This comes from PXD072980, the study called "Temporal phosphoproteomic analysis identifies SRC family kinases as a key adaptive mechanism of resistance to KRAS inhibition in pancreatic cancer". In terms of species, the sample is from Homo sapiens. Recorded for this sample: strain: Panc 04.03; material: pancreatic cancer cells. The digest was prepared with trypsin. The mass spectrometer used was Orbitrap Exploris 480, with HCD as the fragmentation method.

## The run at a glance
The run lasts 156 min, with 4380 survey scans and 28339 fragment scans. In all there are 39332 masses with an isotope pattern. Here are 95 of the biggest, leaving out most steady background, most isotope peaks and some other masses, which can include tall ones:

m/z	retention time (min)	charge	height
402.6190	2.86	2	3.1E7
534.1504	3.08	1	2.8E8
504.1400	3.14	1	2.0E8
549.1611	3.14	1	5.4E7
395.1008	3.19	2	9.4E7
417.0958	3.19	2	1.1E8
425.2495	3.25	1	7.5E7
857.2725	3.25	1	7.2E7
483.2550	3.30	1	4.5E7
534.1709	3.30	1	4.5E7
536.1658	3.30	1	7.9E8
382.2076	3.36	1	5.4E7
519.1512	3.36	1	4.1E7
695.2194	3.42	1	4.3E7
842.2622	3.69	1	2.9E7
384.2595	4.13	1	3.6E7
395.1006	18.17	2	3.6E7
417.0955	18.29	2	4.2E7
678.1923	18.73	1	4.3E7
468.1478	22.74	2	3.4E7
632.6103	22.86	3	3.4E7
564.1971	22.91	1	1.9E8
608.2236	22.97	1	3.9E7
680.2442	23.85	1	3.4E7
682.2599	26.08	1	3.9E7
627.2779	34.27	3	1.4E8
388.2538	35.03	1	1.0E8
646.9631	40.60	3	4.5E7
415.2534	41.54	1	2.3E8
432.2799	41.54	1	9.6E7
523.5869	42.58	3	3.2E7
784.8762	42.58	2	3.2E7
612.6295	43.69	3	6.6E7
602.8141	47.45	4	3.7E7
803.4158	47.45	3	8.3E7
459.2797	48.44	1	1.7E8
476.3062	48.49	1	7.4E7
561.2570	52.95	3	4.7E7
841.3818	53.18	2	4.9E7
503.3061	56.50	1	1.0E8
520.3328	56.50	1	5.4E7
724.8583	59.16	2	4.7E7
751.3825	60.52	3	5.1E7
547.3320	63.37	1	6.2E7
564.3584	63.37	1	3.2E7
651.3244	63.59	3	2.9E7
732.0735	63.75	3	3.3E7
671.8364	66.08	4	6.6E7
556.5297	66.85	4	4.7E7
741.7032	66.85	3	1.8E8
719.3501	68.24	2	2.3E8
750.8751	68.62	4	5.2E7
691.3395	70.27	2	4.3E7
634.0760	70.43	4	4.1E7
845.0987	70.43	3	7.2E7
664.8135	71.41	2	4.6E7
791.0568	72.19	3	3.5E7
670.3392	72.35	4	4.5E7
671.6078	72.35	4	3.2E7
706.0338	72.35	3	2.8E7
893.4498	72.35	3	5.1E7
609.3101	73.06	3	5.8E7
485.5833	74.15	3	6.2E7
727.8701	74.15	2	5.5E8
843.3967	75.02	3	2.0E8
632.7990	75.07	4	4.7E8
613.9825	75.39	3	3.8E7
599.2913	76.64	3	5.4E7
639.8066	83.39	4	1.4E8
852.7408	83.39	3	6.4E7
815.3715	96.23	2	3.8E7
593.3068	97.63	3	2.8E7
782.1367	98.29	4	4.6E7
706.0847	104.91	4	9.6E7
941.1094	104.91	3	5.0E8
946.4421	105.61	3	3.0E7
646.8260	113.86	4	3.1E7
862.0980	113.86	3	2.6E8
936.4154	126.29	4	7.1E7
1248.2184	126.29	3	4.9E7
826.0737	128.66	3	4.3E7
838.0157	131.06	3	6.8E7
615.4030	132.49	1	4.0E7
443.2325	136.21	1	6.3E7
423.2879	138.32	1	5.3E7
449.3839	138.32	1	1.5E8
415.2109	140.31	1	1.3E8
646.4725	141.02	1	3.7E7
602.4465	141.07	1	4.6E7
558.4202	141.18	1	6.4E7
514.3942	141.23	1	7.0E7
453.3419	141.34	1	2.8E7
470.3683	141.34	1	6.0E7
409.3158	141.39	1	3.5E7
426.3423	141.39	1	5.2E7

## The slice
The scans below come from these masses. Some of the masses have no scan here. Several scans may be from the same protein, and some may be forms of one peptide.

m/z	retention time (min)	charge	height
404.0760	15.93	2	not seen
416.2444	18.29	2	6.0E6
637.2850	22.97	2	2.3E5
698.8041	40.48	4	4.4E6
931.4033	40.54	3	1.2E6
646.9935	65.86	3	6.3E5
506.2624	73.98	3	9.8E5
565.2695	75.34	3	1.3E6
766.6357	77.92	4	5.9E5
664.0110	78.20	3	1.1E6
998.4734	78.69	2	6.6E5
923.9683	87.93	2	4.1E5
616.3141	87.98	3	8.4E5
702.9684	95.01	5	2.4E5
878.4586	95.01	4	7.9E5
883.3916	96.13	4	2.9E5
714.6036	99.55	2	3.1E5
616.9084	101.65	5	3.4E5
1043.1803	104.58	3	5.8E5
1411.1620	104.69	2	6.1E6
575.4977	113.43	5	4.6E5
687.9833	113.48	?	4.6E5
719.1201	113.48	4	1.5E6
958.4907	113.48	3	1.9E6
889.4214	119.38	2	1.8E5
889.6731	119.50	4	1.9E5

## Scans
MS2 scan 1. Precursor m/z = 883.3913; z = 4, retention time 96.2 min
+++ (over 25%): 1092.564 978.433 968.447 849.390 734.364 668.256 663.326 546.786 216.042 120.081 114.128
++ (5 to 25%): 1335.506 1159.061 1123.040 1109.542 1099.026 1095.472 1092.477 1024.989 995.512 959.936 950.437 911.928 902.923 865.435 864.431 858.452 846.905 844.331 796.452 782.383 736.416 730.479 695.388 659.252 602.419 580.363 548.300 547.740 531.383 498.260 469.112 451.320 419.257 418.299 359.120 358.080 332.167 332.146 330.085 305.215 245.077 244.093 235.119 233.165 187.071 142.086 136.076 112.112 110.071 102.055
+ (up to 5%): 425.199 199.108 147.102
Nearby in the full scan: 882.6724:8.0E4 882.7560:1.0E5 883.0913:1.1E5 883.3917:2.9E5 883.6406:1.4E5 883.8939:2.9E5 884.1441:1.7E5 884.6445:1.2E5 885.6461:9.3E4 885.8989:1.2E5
Candidate peptides: {"[TMTpro]-NEDADENY[Phospho]FINEEDENLPHYDEK[TMTpro]": "99%"}
Source protein: Phosphatidylinositol 3-kinase regulatory subunit gamma (PIK3R3, Q92569)
Peak identities: 451.320 = y1; 580.363 = y2; 695.388 = y3; 858.452 = y4; 995.512 = y5; 498.260 = y5++; 1092.564 = y6; 546.786 = y6++; 782.383 = y10++; 846.905 = y11++; 968.447 = y13++; 1024.989 = y14++; 419.257 = b1; 548.300 = b2; 663.326 = b3; 734.364 = b4; 849.390 = b5; 978.433 = b6; 1092.477 = b7; 1335.506 = b8; 959.936 = y13-NH3++; 950.437 = a6; 187.071 = int DA; 235.119 = int PH; 244.093 = int EN; 245.077 = int ED; 330.085 = int NY[Phospho]-CO; 358.080 = int NY[Phospho]; 359.120 = int DEN; 102.055 = imm E; 110.071 = imm H; 120.081 = imm F; 136.076 = imm Y; 216.042 = imm Y(ph); 305.215 = tag ion

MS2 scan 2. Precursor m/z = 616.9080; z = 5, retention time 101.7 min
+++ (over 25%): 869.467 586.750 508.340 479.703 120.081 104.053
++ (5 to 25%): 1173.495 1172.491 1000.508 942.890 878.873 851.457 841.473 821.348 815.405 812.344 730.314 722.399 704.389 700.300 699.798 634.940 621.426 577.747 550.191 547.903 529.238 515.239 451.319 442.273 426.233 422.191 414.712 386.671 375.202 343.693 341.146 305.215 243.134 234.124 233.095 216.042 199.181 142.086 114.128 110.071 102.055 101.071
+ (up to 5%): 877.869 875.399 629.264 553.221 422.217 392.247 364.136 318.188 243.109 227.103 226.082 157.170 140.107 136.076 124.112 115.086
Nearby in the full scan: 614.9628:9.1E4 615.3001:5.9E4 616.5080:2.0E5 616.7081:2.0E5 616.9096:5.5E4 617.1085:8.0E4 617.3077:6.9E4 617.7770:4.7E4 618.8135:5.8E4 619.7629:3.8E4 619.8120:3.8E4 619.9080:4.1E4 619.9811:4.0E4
Candidate peptides: {"[TMTpro]-SHY[Phospho]ADVDPENQNFLLESNLGK[TMTpro] with an M+2 precursor": "98%"}
Source protein: Sodium-coupled neutral amino acid symporter 2 (SLC38A2, Q96QD8)
Peak identities: 451.319 = y1; 508.340 = y2; 621.426 = y3; 392.247 = b1; 386.671 = b3++; 422.191 = b4++; 479.703 = b5++; 529.238 = b6++; 1172.491 = b7; 586.750 = b7++; 699.798 = b9++; 877.869 = b12++; 577.747 = b7-H2O++; 942.890 = b13-NH3++; 227.103 = int PE; 243.109 = int NQ; 243.134 = int LE; 341.146 = int PEN; 375.202 = int NFL; 730.314 = int PENQNF; 101.071 = imm Q; 102.055 = imm E; 110.071 = imm H; 120.081 = imm F; 136.076 = imm Y; 216.042 = imm Y(ph); 305.215 = tag ion; 700.300 = b9++ 13C; 1173.495 = b7 13C

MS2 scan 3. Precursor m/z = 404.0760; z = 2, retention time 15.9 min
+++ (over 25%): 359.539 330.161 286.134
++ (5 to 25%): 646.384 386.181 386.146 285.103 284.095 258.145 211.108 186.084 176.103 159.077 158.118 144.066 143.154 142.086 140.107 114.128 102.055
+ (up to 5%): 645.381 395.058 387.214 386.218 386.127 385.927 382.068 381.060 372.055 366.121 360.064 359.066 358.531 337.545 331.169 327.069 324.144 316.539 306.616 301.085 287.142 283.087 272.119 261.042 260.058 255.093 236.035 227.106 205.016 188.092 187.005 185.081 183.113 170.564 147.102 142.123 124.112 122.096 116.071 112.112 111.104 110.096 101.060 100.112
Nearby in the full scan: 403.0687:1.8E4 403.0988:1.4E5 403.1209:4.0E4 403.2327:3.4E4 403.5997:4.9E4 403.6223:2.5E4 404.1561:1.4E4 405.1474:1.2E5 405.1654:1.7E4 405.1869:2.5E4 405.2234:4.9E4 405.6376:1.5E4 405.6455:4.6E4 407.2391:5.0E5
Candidate peptides: not identified

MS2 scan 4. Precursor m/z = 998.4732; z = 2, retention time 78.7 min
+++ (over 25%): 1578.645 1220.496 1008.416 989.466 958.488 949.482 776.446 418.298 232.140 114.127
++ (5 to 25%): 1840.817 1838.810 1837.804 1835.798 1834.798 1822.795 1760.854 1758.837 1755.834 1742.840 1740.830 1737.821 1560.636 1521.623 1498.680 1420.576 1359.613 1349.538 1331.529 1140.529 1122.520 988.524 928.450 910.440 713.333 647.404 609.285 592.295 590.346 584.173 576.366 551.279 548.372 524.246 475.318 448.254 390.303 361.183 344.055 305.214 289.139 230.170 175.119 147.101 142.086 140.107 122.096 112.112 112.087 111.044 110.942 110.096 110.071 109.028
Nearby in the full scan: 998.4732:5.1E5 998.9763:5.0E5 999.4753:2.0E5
Candidate peptides: {"[TMTpro]-IGTAEPDY[Phospho]GALYEGR": "99%"}
Source protein: 1-phosphatidylinositol 4,5-bisphosphate phosphodiesterase gamma-1 (PLCG1, P19174)
Peak identities: 175.119 = y1; 232.140 = y2; 361.183 = y3; 524.246 = y4; 1008.416 = y8; 1220.496 = y10; 1349.538 = y11; 1420.576 = y12; 1521.623 = y13; 1578.645 = y14; 418.298 = b1; 475.318 = b2; 576.366 = b3; 647.404 = b4; 776.446 = b5; 988.524 = b7; 1359.613 = b10; 1331.529 = y11-H2O; 1560.636 = y14-H2O; 390.303 = a1; 548.372 = a3; 949.482 = precursor-H3PO4++; 989.466 = precursor-H2O++; 584.173 = int PDY[Phospho]GA; 112.087 = imm R-NH3; 305.214 = tag ion

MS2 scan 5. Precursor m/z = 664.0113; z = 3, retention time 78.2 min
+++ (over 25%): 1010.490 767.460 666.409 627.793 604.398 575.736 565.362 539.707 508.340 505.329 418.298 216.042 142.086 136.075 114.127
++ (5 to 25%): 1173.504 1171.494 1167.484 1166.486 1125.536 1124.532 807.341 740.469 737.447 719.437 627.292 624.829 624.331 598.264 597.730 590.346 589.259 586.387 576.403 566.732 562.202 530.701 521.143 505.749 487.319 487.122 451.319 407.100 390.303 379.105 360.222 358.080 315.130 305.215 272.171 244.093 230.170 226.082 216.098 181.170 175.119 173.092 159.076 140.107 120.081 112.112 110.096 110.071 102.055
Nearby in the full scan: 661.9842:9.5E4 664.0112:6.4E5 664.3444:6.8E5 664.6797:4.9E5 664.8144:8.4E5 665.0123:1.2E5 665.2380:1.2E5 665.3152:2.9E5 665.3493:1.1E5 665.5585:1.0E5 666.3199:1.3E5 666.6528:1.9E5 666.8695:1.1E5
Candidate peptides: {"[TMTpro]-ISVYY[Phospho]NEATGGK[TMTpro]": "99%"}
Source protein: Tubulin beta chain (TUBB, P07437)
Peak identities: 451.319 = y1; 508.340 = y2; 565.362 = y3; 666.409 = y4; 737.447 = y5; 418.298 = b1; 505.329 = b2; 604.398 = b3; 767.460 = b4; 1010.490 = b5; 1124.532 = b6; 719.437 = y5-H2O; 360.222 = y5-H2O++; 487.319 = b2-H2O; 586.387 = b3-H2O; 390.303 = a1; 576.403 = a3; 159.076 = int TG; 173.092 = int AT; 216.098 = int TGG; 226.082 = int NE-H2O; 244.093 = int NE; 315.130 = int NEA; 358.080 = int Y[Phospho]N; 379.105 = int YY[Phospho]-CO; 407.100 = int YY[Phospho]; 487.122 = int Y[Phospho]NE; 521.143 = int YY[Phospho]N; 102.055 = imm E; 136.075 = imm Y; 216.042 = imm Y(ph); 305.215 = tag ion; 1125.536 = b6 13C

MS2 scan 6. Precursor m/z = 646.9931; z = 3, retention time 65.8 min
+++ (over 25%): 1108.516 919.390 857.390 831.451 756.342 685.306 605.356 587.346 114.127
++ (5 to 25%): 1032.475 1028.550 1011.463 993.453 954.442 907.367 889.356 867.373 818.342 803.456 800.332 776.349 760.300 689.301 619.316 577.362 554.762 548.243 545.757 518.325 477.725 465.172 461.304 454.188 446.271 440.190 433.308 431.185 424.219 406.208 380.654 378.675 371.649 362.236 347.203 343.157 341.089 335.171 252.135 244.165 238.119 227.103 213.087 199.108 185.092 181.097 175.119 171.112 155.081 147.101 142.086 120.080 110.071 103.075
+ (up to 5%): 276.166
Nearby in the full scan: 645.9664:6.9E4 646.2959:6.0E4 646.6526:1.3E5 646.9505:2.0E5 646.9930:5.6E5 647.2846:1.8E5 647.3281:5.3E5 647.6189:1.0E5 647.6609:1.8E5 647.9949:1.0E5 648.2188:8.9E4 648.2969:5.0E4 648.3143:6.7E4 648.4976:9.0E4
Candidate peptides: {"[TMTpro]-GVGSPEPGPTAPY[Phospho]LGR": "99%"}
Source protein: Palmitoyltransferase ZDHHC5 (ZDHHC5, Q9C0B5)
Peak identities: 175.119 = y1; 685.306 = y5; 343.157 = y5++; 756.342 = y6; 378.675 = y6++; 857.390 = y7; 954.442 = y8; 477.725 = y8++; 1011.463 = y9; 1108.516 = y10; 554.762 = y10++; 362.236 = b1; 461.304 = b2; 518.325 = b3; 605.356 = b4; 831.451 = b6; 993.453 = y9-H2O; 545.757 = y10-H2O++; 587.346 = b4-H2O; 433.308 = a2; 577.362 = a4; 803.456 = a6; 155.081 = int PG; 171.112 = int LG; 181.097 = int PT-H2O; 185.092 = int SP; 199.108 = int PT; 227.103 = int PE; 252.135 = int PGP; 341.089 = int PY[Phospho]; 424.219 = int PGPTA

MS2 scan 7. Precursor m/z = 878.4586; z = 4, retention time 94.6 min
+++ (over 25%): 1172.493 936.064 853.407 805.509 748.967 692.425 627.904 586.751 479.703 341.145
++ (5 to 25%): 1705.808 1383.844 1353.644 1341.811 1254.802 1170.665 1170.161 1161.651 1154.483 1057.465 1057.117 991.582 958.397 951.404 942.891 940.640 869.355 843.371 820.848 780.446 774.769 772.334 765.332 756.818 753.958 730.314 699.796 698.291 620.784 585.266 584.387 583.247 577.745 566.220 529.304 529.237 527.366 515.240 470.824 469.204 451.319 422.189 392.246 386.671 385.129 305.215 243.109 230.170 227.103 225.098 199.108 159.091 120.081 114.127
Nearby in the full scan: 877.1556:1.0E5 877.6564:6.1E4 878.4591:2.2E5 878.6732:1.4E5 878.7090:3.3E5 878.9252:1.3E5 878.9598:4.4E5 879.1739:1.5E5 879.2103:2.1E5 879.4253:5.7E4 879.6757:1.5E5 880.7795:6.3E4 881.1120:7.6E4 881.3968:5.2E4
Candidate peptides: {"[TMTpro]-SHY[Phospho]ADVDPENQNFLLESNLGK[TMTpro]K[TMTpro]": "99%"}
Source protein: Sodium-coupled neutral amino acid symporter 2 (SLC38A2, Q96QD8)
Peak identities: 451.319 = y1; 940.640 = y3; 470.824 = y3++; 527.366 = y4++; 584.387 = y5++; 1254.802 = y6; 627.904 = y6++; 1383.844 = y7; 692.425 = y7++; 748.967 = y8++; 805.509 = y9++; 936.064 = y11++; 1057.117 = y13++; 1170.161 = y15++; 780.446 = y15+++; 392.246 = b1; 529.304 = b2; 772.334 = b3; 386.671 = b3++; 843.371 = b4; 422.189 = b4++; 958.397 = b5; 479.703 = b5++; 1057.465 = b6; 529.237 = b6++; 1172.493 = b7; 586.751 = b7++; 699.796 = b9++; 756.818 = b10++; 820.848 = b11++; 951.404 = b13++; 991.582 = y12-NH3++; 1161.651 = y15-NH3++; 1154.483 = b7-H2O; 577.745 = b7-H2O++; 869.355 = b12-NH3++; 942.891 = b13-NH3++; 199.108 = int PE-CO; 227.103 = int PE; 243.109 = int NQ; 341.145 = int PEN; 469.204 = int PENQ; 583.247 = int PENQN; 730.314 = int PENQNF; 120.081 = imm F; 305.215 = tag ion; 1170.665 = y15++ 13C

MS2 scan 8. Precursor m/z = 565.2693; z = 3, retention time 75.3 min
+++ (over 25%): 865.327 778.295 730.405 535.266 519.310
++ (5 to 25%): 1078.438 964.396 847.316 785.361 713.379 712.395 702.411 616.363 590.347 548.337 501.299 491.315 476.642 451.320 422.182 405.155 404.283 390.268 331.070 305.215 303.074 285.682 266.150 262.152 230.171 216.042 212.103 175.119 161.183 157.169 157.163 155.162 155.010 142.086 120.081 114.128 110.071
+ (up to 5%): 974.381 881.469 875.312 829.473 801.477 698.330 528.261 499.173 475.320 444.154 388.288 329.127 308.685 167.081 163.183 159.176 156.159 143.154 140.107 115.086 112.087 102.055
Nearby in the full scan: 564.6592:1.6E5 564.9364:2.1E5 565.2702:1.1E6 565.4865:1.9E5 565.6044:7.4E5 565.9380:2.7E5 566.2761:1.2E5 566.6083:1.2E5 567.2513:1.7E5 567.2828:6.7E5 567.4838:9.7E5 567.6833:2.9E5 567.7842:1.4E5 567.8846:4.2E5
Candidate peptides: {"[TMTpro]-SDY[Phospho]DRGRTPSR": "80%"}
Source protein: Ribonuclease 3 (DROSHA, Q9NRR4), if the peptide is right
Peak identities: 175.119 = y1; 262.152 = y2; 616.363 = y5; 308.685 = y5++; 829.473 = y7; 865.327 = b4; 1078.438 = b6; 847.316 = b4-H2O; 112.087 = imm R-NH3; 216.042 = imm Y(ph); 305.215 = tag ion

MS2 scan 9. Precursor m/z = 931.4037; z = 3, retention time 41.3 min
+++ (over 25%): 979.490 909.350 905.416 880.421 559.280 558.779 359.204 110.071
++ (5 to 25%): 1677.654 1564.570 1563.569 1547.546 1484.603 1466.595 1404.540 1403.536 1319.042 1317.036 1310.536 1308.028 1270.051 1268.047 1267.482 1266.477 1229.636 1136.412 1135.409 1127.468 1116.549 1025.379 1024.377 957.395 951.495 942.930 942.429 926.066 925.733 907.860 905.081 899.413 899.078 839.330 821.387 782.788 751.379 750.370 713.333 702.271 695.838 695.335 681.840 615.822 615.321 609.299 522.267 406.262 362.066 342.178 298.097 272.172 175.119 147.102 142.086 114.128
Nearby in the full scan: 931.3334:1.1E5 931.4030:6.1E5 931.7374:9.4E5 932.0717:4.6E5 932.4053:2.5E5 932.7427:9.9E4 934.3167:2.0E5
Candidate peptides: {"[TMTpro]-TTEDEVHIC[Carbamidomethyl]HNQDGY[Phospho]SYPSR": "98%"}
Source protein: Low-density lipoprotein receptor (LDLR, P01130)
Peak identities: 175.119 = y1; 359.204 = y3; 522.267 = y4; 609.299 = y5; 909.350 = y7; 1024.377 = y8; 1266.477 = y10; 1403.536 = y11; 702.271 = y11++; 1563.569 = y12; 406.262 = b1; 751.379 = b4; 880.421 = b5; 979.490 = b6; 1116.549 = b7; 558.779 = b7++; 1229.636 = b8; 615.321 = b8++; 695.335 = b9++; 942.429 = b13++; 342.178 = y3-NH3; 1135.409 = y9-NH3; 951.495 = a6; 925.733 = precursor-NH3+++; 298.097 = int C[Carbamidomethyl]H; 110.071 = imm H; 559.280 = b7++ 13C; 615.822 = b8++ 13C; 695.838 = b9++ 13C; 926.066 = precursor-NH3+++ 13C; 942.930 = b13++ 13C; 1025.379 = y8 13C; 1136.412 = y9-NH3 13C; 1267.482 = y10 13C

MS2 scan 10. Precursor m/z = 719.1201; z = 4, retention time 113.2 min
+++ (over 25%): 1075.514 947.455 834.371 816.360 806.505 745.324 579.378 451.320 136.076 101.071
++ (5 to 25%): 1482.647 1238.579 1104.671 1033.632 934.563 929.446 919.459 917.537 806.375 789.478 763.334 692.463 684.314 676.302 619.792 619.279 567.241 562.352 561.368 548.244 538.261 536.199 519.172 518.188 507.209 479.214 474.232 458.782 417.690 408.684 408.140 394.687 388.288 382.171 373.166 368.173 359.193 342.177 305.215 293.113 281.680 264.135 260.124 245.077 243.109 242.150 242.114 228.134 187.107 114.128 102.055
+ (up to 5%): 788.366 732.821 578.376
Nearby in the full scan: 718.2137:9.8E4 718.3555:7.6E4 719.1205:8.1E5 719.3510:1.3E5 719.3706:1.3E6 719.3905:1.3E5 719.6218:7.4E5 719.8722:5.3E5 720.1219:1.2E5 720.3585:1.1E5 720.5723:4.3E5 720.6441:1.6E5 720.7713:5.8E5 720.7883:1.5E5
Candidate peptides: {"[TMTpro]-Y[Phospho]AGSALQYEDVSTAVQNLQK[TMTpro]": "99%"}
Source protein: Vacuolar protein sorting-associated protein VTA1 homolog (VTA1, Q9NP79)
Peak identities: 451.320 = y1; 579.378 = y2; 692.463 = y3; 806.505 = y4; 934.563 = y5; 1033.632 = y6; 1104.671 = y7; 548.244 = b1; 619.279 = b2; 676.302 = b3; 763.334 = b4; 834.371 = b5; 947.455 = b6; 1075.514 = b7; 1238.579 = b8; 1482.647 = b10; 561.368 = y2-H2O; 562.352 = y2-NH3; 281.680 = y2-NH3++; 789.478 = y4-NH3; 917.537 = y5-NH3; 745.324 = b4-H2O; 816.360 = b5-H2O; 929.446 = b6-H2O; 806.375 = a5; 919.459 = a6; 187.107 = int VS; 228.134 = int VQ; 242.114 = int STA-H2O; 242.150 = int LQ; 243.109 = int QN; 245.077 = int ED; 260.124 = int STA; 293.113 = int YE; 342.177 = int VQN; 359.193 = int VSTA; 408.140 = int YED; 507.209 = int YEDV; 536.199 = int QYED; 101.071 = imm Q; 102.055 = imm E; 136.076 = imm Y; 305.215 = tag ion

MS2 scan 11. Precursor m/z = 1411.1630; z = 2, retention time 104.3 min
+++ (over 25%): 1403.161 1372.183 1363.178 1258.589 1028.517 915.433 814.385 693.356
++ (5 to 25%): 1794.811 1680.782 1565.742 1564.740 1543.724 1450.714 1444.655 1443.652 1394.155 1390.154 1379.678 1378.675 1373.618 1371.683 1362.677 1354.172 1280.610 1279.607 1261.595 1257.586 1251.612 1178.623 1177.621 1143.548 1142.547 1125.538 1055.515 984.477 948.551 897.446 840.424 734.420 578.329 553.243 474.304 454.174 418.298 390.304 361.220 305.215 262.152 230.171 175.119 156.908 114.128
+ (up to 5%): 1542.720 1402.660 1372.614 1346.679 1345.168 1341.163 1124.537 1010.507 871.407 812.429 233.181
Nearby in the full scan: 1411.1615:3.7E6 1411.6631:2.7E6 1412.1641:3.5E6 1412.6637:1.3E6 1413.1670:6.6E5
Candidate peptides: {"[TMTpro]-LC[Carbamidomethyl]DFGSASHVADNDITPY[Phospho]LVSR": "99%"}
Source protein: Serine/threonine-protein kinase PRP4 homolog (PRP4K, Q13523)
Peak identities: 175.119 = y1; 262.152 = y2; 361.220 = y3; 474.304 = y4; 814.385 = y6; 915.433 = y7; 1028.517 = y8; 1143.548 = y9; 1257.586 = y10; 1372.614 = y11; 1443.652 = y12; 1542.720 = y13; 418.298 = b1; 578.329 = b2; 693.356 = b3; 840.424 = b4; 897.446 = b5; 984.477 = b6; 1055.515 = b7; 1142.547 = b8; 1279.607 = b9; 1378.675 = b10; 1564.740 = b12; 1010.507 = y8-H2O; 1125.538 = y9-H2O; 1124.537 = b8-H2O; 1261.595 = b9-H2O; 390.304 = a1; 812.429 = a4; 1251.612 = a9; 1402.660 = precursor-NH3++; 454.174 = int PY[Phospho]L; 553.243 = int PY[Phospho]LV; 305.215 = tag ion; 1258.589 = y10 13C; 1280.610 = b9 13C; 1444.655 = y12 13C; 1543.724 = y13 13C

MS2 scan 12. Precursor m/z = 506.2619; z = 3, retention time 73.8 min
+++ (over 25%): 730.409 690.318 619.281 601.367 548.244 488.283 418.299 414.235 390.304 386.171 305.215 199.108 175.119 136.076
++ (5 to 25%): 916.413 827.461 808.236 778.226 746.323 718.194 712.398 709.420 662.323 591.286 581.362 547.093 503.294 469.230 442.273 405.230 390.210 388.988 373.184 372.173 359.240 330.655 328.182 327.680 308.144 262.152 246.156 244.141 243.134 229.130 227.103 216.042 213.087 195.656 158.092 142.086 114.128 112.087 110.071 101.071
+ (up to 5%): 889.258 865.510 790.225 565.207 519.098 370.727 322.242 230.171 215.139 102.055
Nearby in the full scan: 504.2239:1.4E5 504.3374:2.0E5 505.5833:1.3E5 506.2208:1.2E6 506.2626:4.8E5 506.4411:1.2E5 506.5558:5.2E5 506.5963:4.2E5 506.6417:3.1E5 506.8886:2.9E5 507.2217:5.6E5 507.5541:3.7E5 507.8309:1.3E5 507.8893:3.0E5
Candidate peptides: {"[TMTpro]-Y[Phospho]AAPELEIAR": "99%"}
Source protein: Serine incorporator 5 (SERINC5, Q86VE9)
Peak identities: 175.119 = y1; 246.156 = y2; 359.240 = y3; 488.283 = y4; 601.367 = y5; 730.409 = y6; 827.461 = y7; 414.235 = y7++; 548.244 = b1; 619.281 = b2; 690.318 = b3; 916.413 = b5; 158.092 = y1-NH3; 229.130 = y2-NH3; 712.398 = y6-H2O; 405.230 = y7-H2O++; 591.286 = a2; 662.323 = a3; 199.108 = int PE-CO; 215.139 = int EL-CO; 227.103 = int PE; 243.134 = int EL; 469.230 = int PELE; 102.055 = imm E; 112.087 = imm R-NH3; 136.076 = imm Y; 216.042 = imm Y(ph); 305.215 = tag ion

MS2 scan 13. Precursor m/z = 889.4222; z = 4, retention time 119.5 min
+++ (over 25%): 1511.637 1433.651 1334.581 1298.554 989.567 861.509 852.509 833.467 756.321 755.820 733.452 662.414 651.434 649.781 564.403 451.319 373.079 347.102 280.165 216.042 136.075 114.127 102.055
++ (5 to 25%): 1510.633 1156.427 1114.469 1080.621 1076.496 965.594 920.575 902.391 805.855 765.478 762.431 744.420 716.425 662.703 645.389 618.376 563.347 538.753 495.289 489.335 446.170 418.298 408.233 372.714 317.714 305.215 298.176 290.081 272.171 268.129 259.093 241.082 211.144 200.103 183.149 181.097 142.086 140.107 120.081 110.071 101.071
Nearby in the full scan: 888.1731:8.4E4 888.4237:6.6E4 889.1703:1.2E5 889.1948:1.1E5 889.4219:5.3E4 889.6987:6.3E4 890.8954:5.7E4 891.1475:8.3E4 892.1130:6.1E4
Candidate peptides: {"[TMTpro]-LAEGSAY[Phospho]EEVPTSMMYSENDISNSIK[TMTpro] with an M+1 precursor": "99%"}
Source protein: 1-phosphatidylinositol 4,5-bisphosphate phosphodiesterase gamma-1 (PLCG1, P19174)
Peak identities: 451.319 = y1; 564.403 = y2; 651.434 = y3; 765.478 = y4; 852.509 = y5; 965.594 = y6; 1080.621 = y7; 418.298 = b1; 489.335 = b2; 618.376 = b3; 762.431 = b5; 833.467 = b6; 1076.496 = b7; 1334.581 = b9; 1433.651 = b10; 744.420 = b5-H2O; 280.165 = int VPT-H2O; 298.176 = int VPT; 102.055 = imm E; 136.075 = imm Y; 216.042 = imm Y(ph); 305.215 = tag ion

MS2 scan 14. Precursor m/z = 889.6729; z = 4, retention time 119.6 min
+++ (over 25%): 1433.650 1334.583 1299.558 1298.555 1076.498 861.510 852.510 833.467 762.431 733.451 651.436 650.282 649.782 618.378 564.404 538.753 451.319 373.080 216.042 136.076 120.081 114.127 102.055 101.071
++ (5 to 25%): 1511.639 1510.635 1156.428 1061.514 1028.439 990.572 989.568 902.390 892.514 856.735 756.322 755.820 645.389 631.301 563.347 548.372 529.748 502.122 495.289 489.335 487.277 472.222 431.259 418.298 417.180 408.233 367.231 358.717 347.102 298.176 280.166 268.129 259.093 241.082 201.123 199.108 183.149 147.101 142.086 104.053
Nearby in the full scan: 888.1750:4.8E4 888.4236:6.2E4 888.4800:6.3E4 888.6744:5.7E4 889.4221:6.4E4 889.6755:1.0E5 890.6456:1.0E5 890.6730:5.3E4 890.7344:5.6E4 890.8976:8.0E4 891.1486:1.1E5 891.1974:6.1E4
Candidate peptides: {"[TMTpro]-LAEGSAY[Phospho]EEVPTSMMYSENDISNSIK[TMTpro] with an M+2 precursor": "90%"}
Source protein: 1-phosphatidylinositol 4,5-bisphosphate phosphodiesterase gamma-1 (PLCG1, P19174)
Peak identities: 451.319 = y1; 564.404 = y2; 651.436 = y3; 852.510 = y5; 418.298 = b1; 489.335 = b2; 618.378 = b3; 762.431 = b5; 833.467 = b6; 1076.498 = b7; 1334.583 = b9; 1433.650 = b10; 280.166 = int VPT-H2O; 298.176 = int VPT; 417.180 = int PTSM; 502.122 = int Y[Phospho]EE; 102.055 = imm E; 104.053 = imm M; 136.076 = imm Y; 216.042 = imm Y(ph)

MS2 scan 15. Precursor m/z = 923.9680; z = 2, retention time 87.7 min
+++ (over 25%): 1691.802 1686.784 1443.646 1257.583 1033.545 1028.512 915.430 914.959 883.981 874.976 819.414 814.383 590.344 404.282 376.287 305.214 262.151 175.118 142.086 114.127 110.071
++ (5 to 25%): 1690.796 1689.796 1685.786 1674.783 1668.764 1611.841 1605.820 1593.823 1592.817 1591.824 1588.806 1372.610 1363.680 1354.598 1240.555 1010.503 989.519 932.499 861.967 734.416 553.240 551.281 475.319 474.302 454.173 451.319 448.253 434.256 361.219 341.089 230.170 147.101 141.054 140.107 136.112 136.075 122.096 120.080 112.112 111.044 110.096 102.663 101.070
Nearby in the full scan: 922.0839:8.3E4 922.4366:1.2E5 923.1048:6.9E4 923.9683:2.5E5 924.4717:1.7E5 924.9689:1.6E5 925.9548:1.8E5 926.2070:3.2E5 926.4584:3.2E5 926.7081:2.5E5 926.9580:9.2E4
Against scan 11, this peptide measures about 974.39 Da lighter. Recurring here: scan 11's y3, y4, y6, y7, y8, y10, y11 and y12. Shifted by that mass: scan 11's b10 to 404.282 (b1 here), b12 to 590.344 (b3 here).
Candidate peptides: {"[TMTpro]-VADNDITPY[Phospho]LVSR": "99%"}
Source protein: Serine/threonine-protein kinase PRP4 homolog (PRP4K, Q13523)
Peak identities: 175.118 = y1; 262.151 = y2; 361.219 = y3; 474.302 = y4; 814.383 = y6; 915.430 = y7; 1028.512 = y8; 1257.583 = y10; 1372.610 = y11; 1443.646 = y12; 404.282 = b1; 475.319 = b2; 590.344 = b3; 819.414 = b5; 932.499 = b6; 1033.545 = b7; 1010.503 = y8-H2O; 1240.555 = y10-NH3; 1354.598 = y11-H2O; 376.287 = a1; 874.976 = precursor-H3PO4++; 914.959 = precursor-H2O++; 341.089 = int PY[Phospho]; 454.173 = int PY[Phospho]L; 553.240 = int PY[Phospho]LV; 136.075 = imm Y; 305.214 = tag ion

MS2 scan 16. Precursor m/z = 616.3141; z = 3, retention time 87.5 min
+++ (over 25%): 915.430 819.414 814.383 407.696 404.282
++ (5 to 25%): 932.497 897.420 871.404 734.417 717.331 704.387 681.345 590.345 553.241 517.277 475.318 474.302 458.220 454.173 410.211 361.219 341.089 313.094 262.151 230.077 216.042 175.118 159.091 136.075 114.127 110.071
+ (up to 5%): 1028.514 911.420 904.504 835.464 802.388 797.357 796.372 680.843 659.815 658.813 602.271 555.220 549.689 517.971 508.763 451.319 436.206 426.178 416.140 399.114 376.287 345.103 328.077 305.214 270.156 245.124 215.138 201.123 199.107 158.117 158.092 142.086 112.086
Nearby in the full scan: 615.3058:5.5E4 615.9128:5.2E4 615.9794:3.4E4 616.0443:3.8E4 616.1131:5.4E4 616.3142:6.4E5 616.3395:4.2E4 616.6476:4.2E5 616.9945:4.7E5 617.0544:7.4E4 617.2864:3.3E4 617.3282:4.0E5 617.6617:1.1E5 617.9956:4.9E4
Same neutral mass as scan 15, in a different charge state and at about the same time. Recurring here: that scan's b6, y1, y2, y3, y4, y6, y7 and y8.
Candidate peptides: {"[TMTpro]-VADNDITPY[Phospho]LVSR": "99%"}
Source protein: Serine/threonine-protein kinase PRP4 homolog (PRP4K, Q13523)
Peak identities: 175.118 = y1; 262.151 = y2; 361.219 = y3; 474.302 = y4; 717.331 = y5; 814.383 = y6; 407.696 = y6++; 915.430 = y7; 458.220 = y7++; 1028.514 = y8; 404.282 = b1; 475.318 = b2; 590.345 = b3; 704.387 = b4; 819.414 = b5; 932.497 = b6; 158.092 = y1-NH3; 245.124 = y2-NH3; 796.372 = y6-H2O; 797.357 = y6-NH3; 897.420 = y7-H2O; 802.388 = b5-NH3; 376.287 = a1; 904.504 = a6; 199.107 = int TP; 215.138 = int IT; 230.077 = int DN; 313.094 = int PY[Phospho]-CO; 341.089 = int PY[Phospho]; 345.103 = int DND; 416.140 = int ADND; 454.173 = int PY[Phospho]L; 553.241 = int PY[Phospho]LV; 555.220 = int ITPY[Phospho]; 112.086 = imm R-NH3; 136.075 = imm Y; 216.042 = imm Y(ph); 305.214 = tag ion

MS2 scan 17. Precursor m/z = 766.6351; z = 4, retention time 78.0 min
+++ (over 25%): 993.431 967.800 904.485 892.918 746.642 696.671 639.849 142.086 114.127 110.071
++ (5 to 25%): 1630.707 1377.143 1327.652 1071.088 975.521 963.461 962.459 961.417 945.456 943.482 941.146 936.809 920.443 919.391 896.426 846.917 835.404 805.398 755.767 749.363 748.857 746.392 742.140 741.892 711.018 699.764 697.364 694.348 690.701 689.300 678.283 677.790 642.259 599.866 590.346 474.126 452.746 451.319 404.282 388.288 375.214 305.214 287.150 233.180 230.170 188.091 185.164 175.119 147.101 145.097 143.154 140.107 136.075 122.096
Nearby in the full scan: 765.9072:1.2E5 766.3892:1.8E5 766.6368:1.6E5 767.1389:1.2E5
Candidate peptides: {"[TMTpro]-AEEDEDK[TMTpro]EDDFRAPLY[Phospho]K[TMTpro] with an M+1 precursor": "99%"}
Source protein: Palmitoyltransferase ZDHHC5 (ZDHHC5, Q9C0B5)
Peak identities: 451.319 = y1; 694.348 = y2; 904.485 = y4; 452.746 = y4++; 975.521 = y5; 639.849 = y7++; 697.364 = y8++; 690.701 = y11+++; 896.426 = y16+++; 749.363 = b4; 993.431 = b6; 835.404 = b9++; 892.918 = b10++; 696.671 = b12+++; 741.892 = precursor-H3PO4++++; 375.214 = int FRA; 136.075 = imm Y; 305.214 = tag ion; 742.140 = precursor-H3PO4++++ 13C

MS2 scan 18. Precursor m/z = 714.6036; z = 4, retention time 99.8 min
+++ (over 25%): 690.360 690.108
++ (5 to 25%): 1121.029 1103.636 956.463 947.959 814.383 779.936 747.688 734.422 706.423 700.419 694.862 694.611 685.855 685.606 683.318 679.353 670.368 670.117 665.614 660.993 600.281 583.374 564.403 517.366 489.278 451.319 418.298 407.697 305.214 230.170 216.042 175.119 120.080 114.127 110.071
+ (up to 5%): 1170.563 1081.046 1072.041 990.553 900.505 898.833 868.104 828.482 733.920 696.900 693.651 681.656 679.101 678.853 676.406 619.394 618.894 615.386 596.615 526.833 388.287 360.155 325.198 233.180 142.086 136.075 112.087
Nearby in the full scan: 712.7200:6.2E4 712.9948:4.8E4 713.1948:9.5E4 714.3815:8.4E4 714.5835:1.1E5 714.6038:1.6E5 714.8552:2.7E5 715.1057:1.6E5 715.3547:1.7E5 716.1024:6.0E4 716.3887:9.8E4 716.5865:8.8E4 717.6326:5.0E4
Candidate peptides: {"[TMTpro]-LVPTGPTHREPS[Phospho]PVRY[Phospho]DNLSR": "90%"}
Source protein: Palmitoyltransferase ZDHHC5 (ZDHHC5, Q9C0B5)
Peak identities: 175.119 = y1; 489.278 = y4; 600.281 = y9++; 418.298 = b1; 517.366 = b2; 696.900 = b10++; 683.318 = y11-H3PO4++; 1121.029 = y19-H3PO4++; 1170.563 = y20-H3PO4++; 779.936 = b12-H3PO4++; 690.108 = precursor-H3PO4++++; 110.071 = imm H; 112.087 = imm R-NH3; 136.075 = imm Y; 216.042 = imm Y(ph); 305.214 = tag ion; 690.360 = precursor-H3PO4++++ 13C

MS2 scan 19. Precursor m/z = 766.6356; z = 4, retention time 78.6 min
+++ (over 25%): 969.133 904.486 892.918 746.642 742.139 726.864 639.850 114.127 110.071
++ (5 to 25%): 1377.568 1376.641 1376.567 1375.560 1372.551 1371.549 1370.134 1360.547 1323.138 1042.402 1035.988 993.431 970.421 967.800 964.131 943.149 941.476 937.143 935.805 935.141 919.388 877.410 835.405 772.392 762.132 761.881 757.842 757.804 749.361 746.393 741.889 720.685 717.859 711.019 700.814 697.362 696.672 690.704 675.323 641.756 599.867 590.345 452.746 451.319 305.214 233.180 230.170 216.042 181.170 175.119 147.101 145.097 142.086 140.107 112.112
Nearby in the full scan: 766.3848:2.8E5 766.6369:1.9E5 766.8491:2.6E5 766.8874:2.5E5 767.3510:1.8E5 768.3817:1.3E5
Candidate peptides: {"[TMTpro]-AEEDEDK[TMTpro]EDDFRAPLY[Phospho]K[TMTpro] with an M+1 precursor": "90%"}
Source protein: Palmitoyltransferase ZDHHC5 (ZDHHC5, Q9C0B5)
Peak identities: 451.319 = y1; 904.486 = y4; 452.746 = y4++; 639.850 = y7++; 697.362 = y8++; 690.704 = y11+++; 749.361 = b4; 993.431 = b6; 835.405 = b9++; 892.918 = b10++; 696.672 = b12+++; 1035.988 = b12-NH3++; 741.889 = precursor-H3PO4++++; 761.881 = precursor-H2O++++; 762.132 = precursor-NH3++++; 216.042 = imm Y(ph); 305.214 = tag ion; 742.139 = precursor-H3PO4++++ 13C

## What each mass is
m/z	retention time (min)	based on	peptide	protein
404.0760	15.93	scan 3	unassigned	-
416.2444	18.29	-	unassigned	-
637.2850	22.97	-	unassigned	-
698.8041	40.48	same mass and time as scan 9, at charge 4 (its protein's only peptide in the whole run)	[TMTpro]-TTEDEVHIC[Carbamidomethyl]HNQDGY[Phospho]SYPSR	LDLR (rests on one peptide)
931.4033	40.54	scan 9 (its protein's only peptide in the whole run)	[TMTpro]-TTEDEVHIC[Carbamidomethyl]HNQDGY[Phospho]SYPSR	LDLR (rests on one peptide)
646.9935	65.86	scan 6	[TMTpro]-GVGSPEPGPTAPY[Phospho]LGR	ZDHHC5
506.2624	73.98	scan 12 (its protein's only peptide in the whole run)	[TMTpro]-Y[Phospho]AAPELEIAR	SERINC5 (rests on one peptide)
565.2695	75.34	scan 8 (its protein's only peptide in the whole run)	[TMTpro]-SDY[Phospho]DRGRTPSR (uncertain)	DROSHA, if the peptide is right (rests on one peptide)
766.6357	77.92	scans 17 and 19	[TMTpro]-AEEDEDK[TMTpro]EDDFRAPLY[Phospho]K[TMTpro] with an M+1 precursor	ZDHHC5
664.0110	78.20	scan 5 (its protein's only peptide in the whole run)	[TMTpro]-ISVYY[Phospho]NEATGGK[TMTpro]	TUBB (rests on one peptide)
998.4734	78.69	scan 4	[TMTpro]-IGTAEPDY[Phospho]GALYEGR	PLCG1
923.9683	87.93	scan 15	[TMTpro]-VADNDITPY[Phospho]LVSR	PRP4K
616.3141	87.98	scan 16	[TMTpro]-VADNDITPY[Phospho]LVSR	PRP4K
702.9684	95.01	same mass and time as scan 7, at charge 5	[TMTpro]-SHY[Phospho]ADVDPENQNFLLESNLGK[TMTpro]K[TMTpro]	SLC38A2
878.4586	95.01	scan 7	[TMTpro]-SHY[Phospho]ADVDPENQNFLLESNLGK[TMTpro]K[TMTpro]	SLC38A2
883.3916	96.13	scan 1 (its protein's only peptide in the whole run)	[TMTpro]-NEDADENY[Phospho]FINEEDENLPHYDEK[TMTpro]	PIK3R3 (rests on one peptide)
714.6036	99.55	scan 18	[TMTpro]-LVPTGPTHREPS[Phospho]PVRY[Phospho]DNLSR	ZDHHC5
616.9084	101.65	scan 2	[TMTpro]-SHY[Phospho]ADVDPENQNFLLESNLGK[TMTpro] with an M+2 precursor	SLC38A2
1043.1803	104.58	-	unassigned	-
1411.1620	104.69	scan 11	[TMTpro]-LC[Carbamidomethyl]DFGSASHVADNDITPY[Phospho]LVSR	PRP4K
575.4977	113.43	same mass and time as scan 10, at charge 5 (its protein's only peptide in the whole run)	[TMTpro]-Y[Phospho]AGSALQYEDVSTAVQNLQK[TMTpro]	VTA1 (rests on one peptide)
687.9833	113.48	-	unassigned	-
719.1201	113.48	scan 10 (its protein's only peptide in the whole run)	[TMTpro]-Y[Phospho]AGSALQYEDVSTAVQNLQK[TMTpro]	VTA1 (rests on one peptide)
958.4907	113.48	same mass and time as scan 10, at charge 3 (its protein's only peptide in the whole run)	[TMTpro]-Y[Phospho]AGSALQYEDVSTAVQNLQK[TMTpro]	VTA1 (rests on one peptide)
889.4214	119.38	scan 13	[TMTpro]-LAEGSAY[Phospho]EEVPTSMMYSENDISNSIK[TMTpro] with an M+1 precursor	PLCG1
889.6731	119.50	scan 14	[TMTpro]-LAEGSAY[Phospho]EEVPTSMMYSENDISNSIK[TMTpro] with an M+2 precursor	PLCG1

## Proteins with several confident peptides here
- Scans 2 and 7: 2 peptides of Sodium-coupled neutral amino acid symporter 2 (SLC38A2, Q96QD8). These scans cover residues 39-60 of its 506 residues.
- Scans 4, 13 and 14: 2 peptides of 1-phosphatidylinositol 4,5-bisphosphate phosphodiesterase gamma-1 (PLCG1, P19174). These scans cover residues 466-491 and 764-778 of its 1290 residues.
- Scans 6, 17, 18 and 19: 3 peptides of Palmitoyltransferase ZDHHC5 (ZDHHC5, Q9C0B5). These scans cover residues 76-92, 518-538 and 618-633 of its 715 residues.
- Scans 11, 15 and 16: 2 peptides of Serine/threonine-protein kinase PRP4 homolog (PRP4K, Q13523). These scans cover residues 832-853 of its 1007 residues.